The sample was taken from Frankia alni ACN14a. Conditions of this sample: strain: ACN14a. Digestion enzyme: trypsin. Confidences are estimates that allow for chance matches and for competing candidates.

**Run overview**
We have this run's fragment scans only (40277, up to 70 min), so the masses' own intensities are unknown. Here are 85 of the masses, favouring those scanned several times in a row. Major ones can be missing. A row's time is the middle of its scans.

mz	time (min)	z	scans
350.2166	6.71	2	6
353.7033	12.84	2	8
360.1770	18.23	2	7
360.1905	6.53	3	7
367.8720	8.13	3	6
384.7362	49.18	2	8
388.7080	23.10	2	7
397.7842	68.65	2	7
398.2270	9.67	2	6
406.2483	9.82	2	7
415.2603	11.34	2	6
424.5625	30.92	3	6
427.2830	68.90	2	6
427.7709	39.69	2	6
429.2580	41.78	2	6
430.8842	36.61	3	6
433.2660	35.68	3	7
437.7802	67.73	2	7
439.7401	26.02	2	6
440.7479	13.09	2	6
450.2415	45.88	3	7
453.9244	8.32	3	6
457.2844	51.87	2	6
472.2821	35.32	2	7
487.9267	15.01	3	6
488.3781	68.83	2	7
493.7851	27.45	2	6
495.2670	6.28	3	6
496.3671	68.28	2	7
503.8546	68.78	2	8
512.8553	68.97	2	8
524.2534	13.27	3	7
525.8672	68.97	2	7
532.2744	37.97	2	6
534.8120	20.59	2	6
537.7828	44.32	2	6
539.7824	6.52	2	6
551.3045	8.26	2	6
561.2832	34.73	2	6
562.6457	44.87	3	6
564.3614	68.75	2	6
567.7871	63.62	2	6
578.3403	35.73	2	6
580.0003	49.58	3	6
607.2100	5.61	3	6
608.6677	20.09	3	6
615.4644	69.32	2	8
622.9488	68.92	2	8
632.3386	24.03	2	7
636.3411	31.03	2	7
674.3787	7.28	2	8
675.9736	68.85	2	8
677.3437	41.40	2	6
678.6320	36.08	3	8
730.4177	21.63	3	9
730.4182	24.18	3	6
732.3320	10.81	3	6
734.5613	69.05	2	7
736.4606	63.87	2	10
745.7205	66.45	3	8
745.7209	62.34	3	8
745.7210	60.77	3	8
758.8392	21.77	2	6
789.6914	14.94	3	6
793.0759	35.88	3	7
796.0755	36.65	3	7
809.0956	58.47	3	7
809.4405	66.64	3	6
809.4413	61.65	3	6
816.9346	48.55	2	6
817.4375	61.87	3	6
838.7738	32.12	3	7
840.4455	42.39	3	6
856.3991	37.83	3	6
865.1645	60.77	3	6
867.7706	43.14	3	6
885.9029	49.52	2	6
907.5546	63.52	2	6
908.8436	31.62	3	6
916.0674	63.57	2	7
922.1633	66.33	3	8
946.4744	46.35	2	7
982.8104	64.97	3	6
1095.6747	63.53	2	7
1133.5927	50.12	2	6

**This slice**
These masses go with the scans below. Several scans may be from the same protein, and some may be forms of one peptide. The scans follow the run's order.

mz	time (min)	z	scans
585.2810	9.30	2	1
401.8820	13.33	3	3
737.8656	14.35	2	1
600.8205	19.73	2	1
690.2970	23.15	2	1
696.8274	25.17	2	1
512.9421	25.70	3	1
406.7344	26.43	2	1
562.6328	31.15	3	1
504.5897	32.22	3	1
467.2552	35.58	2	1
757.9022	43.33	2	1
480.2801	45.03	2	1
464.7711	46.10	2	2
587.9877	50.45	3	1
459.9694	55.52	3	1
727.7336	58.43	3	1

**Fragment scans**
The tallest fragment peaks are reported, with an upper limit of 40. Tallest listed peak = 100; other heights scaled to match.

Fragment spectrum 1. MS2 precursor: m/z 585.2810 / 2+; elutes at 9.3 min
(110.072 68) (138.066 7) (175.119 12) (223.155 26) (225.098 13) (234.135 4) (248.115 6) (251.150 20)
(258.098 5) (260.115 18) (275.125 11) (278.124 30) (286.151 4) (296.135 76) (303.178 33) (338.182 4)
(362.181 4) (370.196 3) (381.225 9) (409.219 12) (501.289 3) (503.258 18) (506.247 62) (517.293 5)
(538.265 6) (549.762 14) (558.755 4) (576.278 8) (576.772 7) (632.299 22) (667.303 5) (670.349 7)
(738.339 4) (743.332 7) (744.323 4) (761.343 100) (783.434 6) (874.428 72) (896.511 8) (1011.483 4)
Putative IDs: {"ASHIEEAEQR": "firm, 99%"}
Source protein: Adenylate cyclase (FRAAL6555, Q0RBK6)
Fragment ions: 175.119 (y1), 303.178 (y2), 503.258 (y4), 632.299 (y5), 761.343 (y6), 874.428 (y7), 1011.483 (y8), 506.247 (y8^2+), 549.762 (y9^2+), 296.135 (b3), 409.219 (b4), 538.265 (b5), 667.303 (b6), 738.339 (b7), 286.151 (y2-17), 743.332 (y6-18), 744.323 (y6-17), 278.124 (b3-18), 381.225 (a4), 576.278 (parent-18^2+), 576.772 (parent-17^2+), 223.155 (internal-HI-28), 225.098 (internal-SH), 251.150 (internal-HI), 338.182 (internal-SHI), 110.072 (imm. H)

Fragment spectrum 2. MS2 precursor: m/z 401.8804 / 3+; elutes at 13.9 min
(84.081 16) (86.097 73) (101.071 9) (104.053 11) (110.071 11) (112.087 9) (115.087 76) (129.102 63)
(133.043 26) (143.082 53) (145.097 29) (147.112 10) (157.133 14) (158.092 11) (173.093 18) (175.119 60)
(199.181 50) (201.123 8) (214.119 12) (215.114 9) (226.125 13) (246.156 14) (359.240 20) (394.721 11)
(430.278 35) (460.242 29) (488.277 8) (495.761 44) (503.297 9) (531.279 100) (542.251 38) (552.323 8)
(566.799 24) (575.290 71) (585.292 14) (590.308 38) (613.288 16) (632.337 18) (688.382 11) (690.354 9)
Putative IDs: {"AAAAMQETVRR": "firm, 99%"}
Source protein: Adenylate cyclase (FRAAL6555, Q0RBK6)
Fragment ions: 175.119 (y1), 394.721 (y6^2+), 460.242 (y7^2+), 495.761 (y8^2+), 531.279 (y9^2+), 566.799 (y10^2+), 143.082 (b2), 214.119 (b3), 158.092 (y1-17), 115.087 (a2), 101.071 (imm. Q), 104.053 (imm. M), 112.087 (imm. R-17)
Another precursor seems to contribute: RPAC[Carbamidomethyl]GAC[Carbamidomethyl]ALAR/3 at m/z 401.53, with 246.156 (y2), 359.240 (y3), 430.278 (y4), 542.251 (b5), 590.308 (y5), 613.288 (b6)

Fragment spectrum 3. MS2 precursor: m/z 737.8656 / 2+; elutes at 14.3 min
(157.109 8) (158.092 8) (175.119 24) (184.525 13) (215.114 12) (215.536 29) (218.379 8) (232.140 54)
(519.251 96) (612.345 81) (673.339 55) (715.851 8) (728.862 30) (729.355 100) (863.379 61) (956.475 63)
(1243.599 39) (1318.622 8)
Putative IDs: {"RLVQDTAGDSAEGR": "good, 90%"}
Source protein: Adenylate cyclase (FRAAL6555, Q0RBK6)
Fragment ions: 175.119 (y1), 232.140 (y2), 519.251 (y5), 863.379 (y9), 1318.622 (y13), 612.345 (b5), 956.475 (b9), 1243.599 (b12), 157.109 (y1-18), 158.092 (y1-17), 215.114 (y2-17), 728.862 (parent-18^2+), 729.355 (parent-17^2+)

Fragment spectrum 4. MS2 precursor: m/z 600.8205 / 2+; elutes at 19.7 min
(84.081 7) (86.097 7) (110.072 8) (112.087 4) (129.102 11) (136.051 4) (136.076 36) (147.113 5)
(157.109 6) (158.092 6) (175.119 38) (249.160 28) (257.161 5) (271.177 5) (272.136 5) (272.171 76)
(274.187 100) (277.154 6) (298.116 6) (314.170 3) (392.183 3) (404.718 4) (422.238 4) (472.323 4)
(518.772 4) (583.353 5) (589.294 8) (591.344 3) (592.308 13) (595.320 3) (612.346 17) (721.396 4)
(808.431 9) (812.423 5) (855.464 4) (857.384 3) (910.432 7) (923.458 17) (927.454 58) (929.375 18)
Putative IDs: {"RAVAVDAEDVR": "firm, 99%"}
Source protein: Adenylate cyclase (FRAAL6555, Q0RBK6)
Fragment ions: 175.119 (y1), 274.187 (y2), 589.294 (y5), 612.346 (b6), 812.423 (b8), 927.454 (b9), 157.109 (y1-18), 158.092 (y1-17), 257.161 (y2-17), 595.320 (b6-17), 910.432 (b9-17), 592.308 (parent-17^2+), 112.087 (imm. R-17)
Another precursor seems to contribute: YLDSGGGKGFAK/2 at m/z 600.31, with 147.113 (y1), 277.154 (b2), 392.183 (b3), 422.238 (y4), 721.396 (y8), 808.431 (y9), 923.458 (y10)

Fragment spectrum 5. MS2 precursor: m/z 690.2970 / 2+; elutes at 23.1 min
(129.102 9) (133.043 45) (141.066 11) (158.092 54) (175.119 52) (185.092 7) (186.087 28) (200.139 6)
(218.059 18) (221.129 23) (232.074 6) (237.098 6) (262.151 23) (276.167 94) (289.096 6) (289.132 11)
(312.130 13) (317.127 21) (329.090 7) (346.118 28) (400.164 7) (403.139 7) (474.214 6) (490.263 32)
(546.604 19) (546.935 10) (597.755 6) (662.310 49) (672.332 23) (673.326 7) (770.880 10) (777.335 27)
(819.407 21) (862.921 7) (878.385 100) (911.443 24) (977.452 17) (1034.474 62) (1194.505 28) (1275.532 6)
Putative IDs: {"NAC[Carbamidomethyl]GVTDGDSLDR": "firm, 99%"}
Source protein: Adenylate cyclase (FRAAL6555, Q0RBK6)
Fragment ions: 175.119 (y1), 490.263 (y4), 662.310 (y6), 777.335 (y7), 878.385 (y8), 977.452 (y9), 1034.474 (y10), 1194.505 (y11), 597.755 (y11^2+), 186.087 (b2), 346.118 (b3), 403.139 (b4), 329.090 (b3-17), 158.092 (a2), 218.059 (internal-C[Carbamidomethyl]G), 232.074 (internal-AC[Carbamidomethyl]), 289.096 (internal-AC[Carbamidomethyl]G), 317.127 (internal-C[Carbamidomethyl]GV), 133.043 (imm. C(cam))

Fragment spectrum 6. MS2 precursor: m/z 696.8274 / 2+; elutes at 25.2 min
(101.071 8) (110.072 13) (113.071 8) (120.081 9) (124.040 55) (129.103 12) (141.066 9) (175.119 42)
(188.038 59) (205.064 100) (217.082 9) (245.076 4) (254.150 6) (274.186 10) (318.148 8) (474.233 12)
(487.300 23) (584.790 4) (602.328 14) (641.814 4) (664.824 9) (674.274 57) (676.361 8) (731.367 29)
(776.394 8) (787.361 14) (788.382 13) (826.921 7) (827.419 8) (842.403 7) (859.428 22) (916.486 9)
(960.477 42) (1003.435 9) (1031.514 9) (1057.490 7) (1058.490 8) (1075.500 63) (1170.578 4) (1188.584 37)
Putative IDs: {"GM[Oxidation]IDTQEDNVVR": "firm, 99%"}
Source protein: Adenylate cyclase (FRAAL6555, Q0RBK6)
Fragment ions: 175.119 (y1), 274.186 (y2), 487.300 (y4), 602.328 (y5), 731.367 (y6), 859.428 (y7), 960.477 (y8), 1075.500 (y9), 1188.584 (y10), 205.064 (b2), 318.148 (b3), 842.403 (y7-17), 1057.490 (y9-18), 1170.578 (y10-18), 141.066 (b2-64), 254.150 (b3-64), 664.824 (parent-64^2+), 217.082 (internal-DT), 245.076 (internal-ED), 101.071 (imm. Q), 1058.490 (y9-18 iso1)

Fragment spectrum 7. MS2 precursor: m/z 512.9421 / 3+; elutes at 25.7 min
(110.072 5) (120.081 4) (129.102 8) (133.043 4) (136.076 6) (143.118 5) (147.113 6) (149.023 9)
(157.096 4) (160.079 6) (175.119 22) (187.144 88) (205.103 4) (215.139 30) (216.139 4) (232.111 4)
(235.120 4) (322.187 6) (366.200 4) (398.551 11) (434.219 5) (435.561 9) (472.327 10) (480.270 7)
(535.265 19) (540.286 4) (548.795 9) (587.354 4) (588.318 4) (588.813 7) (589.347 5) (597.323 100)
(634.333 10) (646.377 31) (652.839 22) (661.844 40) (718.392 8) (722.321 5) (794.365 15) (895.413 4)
Putative IDs: {"TLEPHTRDDLLAR": "firm, 99%"}
Source protein: Adenylate cyclase (FRAAL6555, Q0RBK6)
Fragment ions: 175.119 (y1), 472.327 (y4), 587.354 (y5), 480.270 (y8^2+), 548.795 (y9^2+), 597.323 (y10^2+), 398.551 (y10^3+), 661.844 (y11^2+), 718.392 (y12^2+), 215.139 (b2), 540.286 (y9-17^2+), 588.318 (y10-18^2+), 588.813 (y10-17^2+), 652.839 (y11-18^2+), 187.144 (a2), 235.120 (internal-PH), 722.321 (internal-PHTRDD), 110.072 (imm. H)

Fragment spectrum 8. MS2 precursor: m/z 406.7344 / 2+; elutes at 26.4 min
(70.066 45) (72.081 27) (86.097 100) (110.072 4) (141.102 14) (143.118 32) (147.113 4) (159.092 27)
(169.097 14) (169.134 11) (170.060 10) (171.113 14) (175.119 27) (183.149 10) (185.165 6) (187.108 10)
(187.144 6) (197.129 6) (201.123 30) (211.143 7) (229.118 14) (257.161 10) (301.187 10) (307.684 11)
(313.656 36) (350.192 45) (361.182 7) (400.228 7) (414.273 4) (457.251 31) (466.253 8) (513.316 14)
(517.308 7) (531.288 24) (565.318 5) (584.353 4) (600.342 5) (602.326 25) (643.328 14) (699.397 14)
Putative IDs: {"LPAGIADR": "good, 85%"}
Source protein: Adenylate cyclase (FRAAL6555, Q0RBK6)
Fragment ions: 175.119 (y1), 361.182 (y3), 531.288 (y5), 602.326 (y6), 350.192 (y7^2+), 211.143 (b2), 183.149 (a2), 141.102 (internal-PA-28), 143.118 (internal-GI-28), 169.097 (internal-PA), 171.113 (internal-GI), 70.066 (imm. P), 86.097 (imm. L/I)

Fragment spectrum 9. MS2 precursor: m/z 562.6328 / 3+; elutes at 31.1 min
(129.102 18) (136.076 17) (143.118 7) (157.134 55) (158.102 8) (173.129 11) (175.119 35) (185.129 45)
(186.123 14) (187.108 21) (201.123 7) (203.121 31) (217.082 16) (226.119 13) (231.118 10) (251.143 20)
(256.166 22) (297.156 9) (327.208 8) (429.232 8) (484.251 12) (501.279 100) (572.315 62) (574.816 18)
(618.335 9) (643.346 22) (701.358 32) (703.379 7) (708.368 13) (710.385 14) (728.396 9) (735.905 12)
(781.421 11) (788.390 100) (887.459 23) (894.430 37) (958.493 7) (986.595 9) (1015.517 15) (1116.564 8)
Putative IDs: {"ALAAATATGAVSEAPQTR": "firm, 99%"}
Source protein: Adenylate cyclase (FRAAL6555, Q0RBK6)
Fragment ions: 175.119 (y1), 501.279 (y4), 251.143 (y4^2+), 572.315 (y5), 701.358 (y6), 788.390 (y7), 887.459 (y8), 958.493 (y9), 1015.517 (y10), 1116.564 (y11), 185.129 (b2), 256.166 (b3), 728.396 (b9), 484.251 (y4-17), 710.385 (b9-18), 781.421 (b10-18), 157.134 (a2), 187.108 (internal-VS), 217.082 (internal-SE), 226.119 (internal-PQ), 297.156 (internal-APQ)

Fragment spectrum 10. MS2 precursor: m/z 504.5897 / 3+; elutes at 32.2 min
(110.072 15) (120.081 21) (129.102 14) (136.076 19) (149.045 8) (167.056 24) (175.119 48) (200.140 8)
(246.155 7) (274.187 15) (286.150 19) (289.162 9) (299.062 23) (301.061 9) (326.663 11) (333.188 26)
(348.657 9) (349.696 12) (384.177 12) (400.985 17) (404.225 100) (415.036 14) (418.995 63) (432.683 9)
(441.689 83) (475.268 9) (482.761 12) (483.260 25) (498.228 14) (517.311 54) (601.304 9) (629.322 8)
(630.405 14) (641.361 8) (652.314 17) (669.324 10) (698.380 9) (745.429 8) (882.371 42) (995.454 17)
Putative IDs: {"DDHRTAADLLASAR": "firm, 99%"}
Source protein: Adenylate cyclase (FRAAL6555, Q0RBK6)
Fragment ions: 175.119 (y1), 246.155 (y2), 333.188 (y3), 404.225 (y4), 517.311 (y5), 630.405 (y6), 745.429 (y7), 641.361 (y12^2+), 348.657 (b6^2+), 384.177 (b7^2+), 882.371 (b8), 441.689 (b8^2+), 995.454 (b9), 498.228 (b9^2+), 669.324 (b13^2+), 432.683 (b8-18^2+), 110.072 (imm. H)

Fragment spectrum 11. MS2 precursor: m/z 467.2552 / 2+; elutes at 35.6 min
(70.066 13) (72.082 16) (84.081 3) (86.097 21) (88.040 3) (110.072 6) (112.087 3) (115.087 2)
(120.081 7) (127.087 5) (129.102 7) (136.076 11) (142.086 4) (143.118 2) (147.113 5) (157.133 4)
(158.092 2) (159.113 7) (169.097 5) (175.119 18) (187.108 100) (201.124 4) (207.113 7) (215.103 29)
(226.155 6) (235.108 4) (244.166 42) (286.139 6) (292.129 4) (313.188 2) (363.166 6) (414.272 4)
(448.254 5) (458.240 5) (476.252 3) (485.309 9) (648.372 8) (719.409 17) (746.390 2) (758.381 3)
Putative IDs: {"DVAYAGLPK": "firm, 99%"}
Source protein: Adenylate cyclase (FRAAL6555, Q0RBK6)
Fragment ions: 147.113 (y1), 244.166 (y2), 414.272 (y4), 485.309 (y5), 648.372 (y6), 719.409 (y7), 215.103 (b2), 286.139 (b3), 129.102 (y1-18), 226.155 (y2-18), 88.040 (a1), 187.108 (a2), 207.113 (internal-AY-28), 235.108 (internal-AY), 292.129 (internal-YAG), 363.166 (internal-AYAG), 70.066 (imm. P), 72.082 (imm. V), 84.081 (imm. K-17), 86.097 (imm. L/I), 136.076 (imm. Y)

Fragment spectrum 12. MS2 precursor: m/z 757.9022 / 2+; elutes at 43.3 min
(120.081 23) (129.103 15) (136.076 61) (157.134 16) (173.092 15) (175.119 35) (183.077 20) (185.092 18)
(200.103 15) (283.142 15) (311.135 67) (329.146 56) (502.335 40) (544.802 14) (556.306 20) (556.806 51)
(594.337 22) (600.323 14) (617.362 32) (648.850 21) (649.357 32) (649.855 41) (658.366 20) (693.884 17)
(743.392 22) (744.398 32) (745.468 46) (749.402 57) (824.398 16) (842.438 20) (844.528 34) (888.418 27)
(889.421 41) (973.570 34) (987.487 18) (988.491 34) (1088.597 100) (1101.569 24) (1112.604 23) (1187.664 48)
Putative IDs: {"ALGTALVANGDLEGGR at M+1": "tentative, 50%", "WNRQRGGEAATLR": "speculative, 20%"}
Different peptides fit this precursor.
Source protein: Adenylate cyclase (FRAAL6555, Q0RBK6), if the peptide is right
Fragment ions (first sequence): 175.119 (y1), 888.418 (y9), 987.487 (y10), 157.134 (a2), 889.421 (y9 iso1), 988.491 (y10 iso1)

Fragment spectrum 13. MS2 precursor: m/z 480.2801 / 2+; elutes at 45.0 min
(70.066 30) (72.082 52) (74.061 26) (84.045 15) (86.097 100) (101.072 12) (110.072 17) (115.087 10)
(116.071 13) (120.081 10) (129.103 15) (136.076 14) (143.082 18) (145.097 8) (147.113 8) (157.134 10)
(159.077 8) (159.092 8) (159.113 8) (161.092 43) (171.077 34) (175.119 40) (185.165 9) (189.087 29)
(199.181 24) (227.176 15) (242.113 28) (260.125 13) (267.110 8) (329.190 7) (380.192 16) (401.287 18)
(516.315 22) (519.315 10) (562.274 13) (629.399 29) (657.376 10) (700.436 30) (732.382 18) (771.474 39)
Putative IDs: {"TSAALDLLR": "firm, 99%"}
Source protein: Adenylate cyclase (FRAAL6555, Q0RBK6)
Fragment ions: 175.119 (y1), 401.287 (y3), 516.315 (y4), 629.399 (y5), 700.436 (y6), 771.474 (y7), 189.087 (b2), 260.125 (b3), 171.077 (b2-18), 242.113 (b3-18), 74.061 (a1), 161.092 (a2), 115.087 (internal-AA-28), 143.082 (internal-AA), 159.077 (internal-SA), 199.181 (internal-LL-28), 227.176 (internal-LL), 86.097 (imm. L/I)

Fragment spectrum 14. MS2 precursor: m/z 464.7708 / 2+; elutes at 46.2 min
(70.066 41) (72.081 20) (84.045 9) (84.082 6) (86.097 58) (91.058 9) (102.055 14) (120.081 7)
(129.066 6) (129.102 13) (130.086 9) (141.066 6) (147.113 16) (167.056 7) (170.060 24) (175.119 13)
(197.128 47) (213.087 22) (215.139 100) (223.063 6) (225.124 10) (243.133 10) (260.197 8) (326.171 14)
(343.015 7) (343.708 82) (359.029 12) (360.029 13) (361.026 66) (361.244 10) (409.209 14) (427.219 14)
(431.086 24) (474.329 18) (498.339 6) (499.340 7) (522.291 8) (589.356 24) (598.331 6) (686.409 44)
Putative IDs: {"ELPDLTLK": "firm, 99%"}
Source protein: Adenylate cyclase (FRAAL6555, Q0RBK6)
Fragment ions: 147.113 (y1), 260.197 (y2), 361.244 (y3), 474.329 (y4), 589.356 (y5), 686.409 (y6), 343.708 (y6^2+), 243.133 (b2), 129.102 (y1-18), 130.086 (y1-17), 225.124 (b2-18), 102.055 (a1), 215.139 (a2), 213.087 (internal-PD), 326.171 (internal-LPD), 427.219 (internal-PDLT), 70.066 (imm. P), 84.045 (imm. E-18), 84.082 (imm. K-17), 86.097 (imm. L/I)

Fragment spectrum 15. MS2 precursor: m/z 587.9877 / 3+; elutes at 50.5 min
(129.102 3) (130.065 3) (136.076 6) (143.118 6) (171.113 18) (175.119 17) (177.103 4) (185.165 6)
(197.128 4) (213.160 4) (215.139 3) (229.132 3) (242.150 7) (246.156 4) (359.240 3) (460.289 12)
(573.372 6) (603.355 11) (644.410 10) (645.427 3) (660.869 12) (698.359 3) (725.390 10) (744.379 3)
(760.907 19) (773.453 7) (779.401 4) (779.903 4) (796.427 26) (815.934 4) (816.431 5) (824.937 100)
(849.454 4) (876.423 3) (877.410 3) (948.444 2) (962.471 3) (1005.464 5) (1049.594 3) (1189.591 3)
Putative IDs: {"IGAAEDRYLEALTIAR": "firm, 99%"}
Source protein: Adenylate cyclase (FRAAL6555, Q0RBK6)
Fragment ions: 175.119 (y1), 246.156 (y2), 359.240 (y3), 460.289 (y4), 573.372 (y5), 644.410 (y6), 773.453 (y7), 1049.594 (y9), 603.355 (y10^2+), 660.869 (y11^2+), 725.390 (y12^2+), 760.907 (y13^2+), 796.427 (y14^2+), 824.937 (y15^2+), 171.113 (b2), 242.150 (b3), 876.423 (b8), 1189.591 (b11), 229.132 (y2-17), 815.934 (y15-18^2+), 816.431 (y15-17^2+), 143.118 (a2), 197.128 (internal-LT-18), 215.139 (internal-LT), 136.076 (imm. Y)

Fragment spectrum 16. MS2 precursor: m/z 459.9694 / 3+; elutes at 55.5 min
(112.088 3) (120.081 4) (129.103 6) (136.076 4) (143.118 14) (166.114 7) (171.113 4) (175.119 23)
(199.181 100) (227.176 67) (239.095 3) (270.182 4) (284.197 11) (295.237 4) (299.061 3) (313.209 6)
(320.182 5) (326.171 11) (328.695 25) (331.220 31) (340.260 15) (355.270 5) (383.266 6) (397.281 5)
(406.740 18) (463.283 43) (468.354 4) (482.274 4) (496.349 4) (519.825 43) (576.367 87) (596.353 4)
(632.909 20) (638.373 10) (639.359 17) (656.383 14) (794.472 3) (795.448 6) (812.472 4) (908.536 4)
Putative IDs: {"LLLLLGVPLDRR": "firm, 99%"}
Source protein: Adenylate cyclase (FRAAL6555, Q0RBK6)
Fragment ions: 175.119 (y1), 331.220 (y2), 166.114 (y2^2+), 656.383 (y5), 328.695 (y5^2+), 812.472 (y7), 406.740 (y7^2+), 463.283 (y8^2+), 519.825 (y9^2+), 576.367 (y10^2+), 632.909 (y11^2+), 227.176 (b2), 340.260 (b3), 313.209 (y2-18), 638.373 (y5-18), 639.359 (y5-17), 320.182 (y5-17^2+), 795.448 (y7-17), 908.536 (y8-17), 199.181 (a2), 143.118 (internal-LG-28), 171.113 (internal-LG), 270.182 (internal-LGV), 284.197 (internal-LLG), 326.171 (internal-PLD), 383.266 (internal-LLGV), 397.281 (internal-LLLG), 482.274 (internal-PLDR), 112.088 (imm. R-17)

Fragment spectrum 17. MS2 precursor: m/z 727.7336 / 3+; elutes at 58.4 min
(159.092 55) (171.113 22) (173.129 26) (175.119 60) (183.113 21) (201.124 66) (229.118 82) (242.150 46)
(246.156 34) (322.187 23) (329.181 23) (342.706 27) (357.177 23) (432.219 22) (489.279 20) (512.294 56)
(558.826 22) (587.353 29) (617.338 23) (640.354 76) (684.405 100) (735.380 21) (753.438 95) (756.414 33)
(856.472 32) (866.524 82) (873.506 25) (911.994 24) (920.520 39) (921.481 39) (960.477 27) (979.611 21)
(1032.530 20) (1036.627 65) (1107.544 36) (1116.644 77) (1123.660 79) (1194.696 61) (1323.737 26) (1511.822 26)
Putative IDs: {"IDLQSLSTEASGLLLQSHLR": "firm, 99%"}
Source protein: Adenylate cyclase (FRAAL6555, Q0RBK6)
Fragment ions: 175.119 (y1), 512.294 (y4), 640.354 (y5), 753.438 (y6), 866.524 (y7), 979.611 (y8), 1036.627 (y9), 1123.660 (y10), 1194.696 (y11), 1323.737 (y12), 1511.822 (y14), 756.414 (y14^2+), 856.472 (y16^2+), 229.118 (b2), 911.994 (y17-17^2+), 201.124 (a2), 171.113 (internal-GL), 242.150 (internal-LQ), 329.181 (internal-LQS), 357.177 (internal-DLQ)

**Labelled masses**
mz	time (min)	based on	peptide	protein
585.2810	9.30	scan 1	ASHIEEAEQR	Adenylate cyclase (Q0RBK6)
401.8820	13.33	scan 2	AAAAMQETVRR	Adenylate cyclase (Q0RBK6)
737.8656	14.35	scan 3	RLVQDTAGDSAEGR	Adenylate cyclase (Q0RBK6)
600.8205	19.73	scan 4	RAVAVDAEDVR	Adenylate cyclase (Q0RBK6)
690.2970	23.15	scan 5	NAC[Carbamidomethyl]GVTDGDSLDR	Adenylate cyclase (Q0RBK6)
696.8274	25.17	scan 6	GM[Oxidation]IDTQEDNVVR	Adenylate cyclase (Q0RBK6)
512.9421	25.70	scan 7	TLEPHTRDDLLAR	Adenylate cyclase (Q0RBK6)
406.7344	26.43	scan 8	LPAGIADR	Adenylate cyclase (Q0RBK6)
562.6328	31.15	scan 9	ALAAATATGAVSEAPQTR	Adenylate cyclase (Q0RBK6)
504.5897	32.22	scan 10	DDHRTAADLLASAR	Adenylate cyclase (Q0RBK6)
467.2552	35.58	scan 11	DVAYAGLPK	Adenylate cyclase (Q0RBK6)
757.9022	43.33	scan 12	ALGTALVANGDLEGGR at M+1 (only a guess)	Adenylate cyclase (Q0RBK6), if the peptide is right
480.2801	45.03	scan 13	TSAALDLLR	Adenylate cyclase (Q0RBK6)
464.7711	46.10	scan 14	ELPDLTLK	Adenylate cyclase (Q0RBK6)
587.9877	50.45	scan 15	IGAAEDRYLEALTIAR	Adenylate cyclase (Q0RBK6)
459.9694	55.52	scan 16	LLLLLGVPLDRR	Adenylate cyclase (Q0RBK6)
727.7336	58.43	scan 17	IDLQSLSTEASGLLLQSHLR	Adenylate cyclase (Q0RBK6)

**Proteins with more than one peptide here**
- Scans 1, 2, 3, 4, 5, 6, 7, 8, 9, 10, 11, 13, 14, 15, 16 and 17: 16 peptides of Adenylate cyclase (FRAAL6555, Q0RBK6). These scans cover residues 122-145, 207-214, 322-334, 355-374, 389-398, 470-489, 492-504, 631-639, 712-725, 730-741, 830-845, 1071-1079, 1120-1130 and 1159-1176 of its 1282 residues. Scan 12 may belong here too.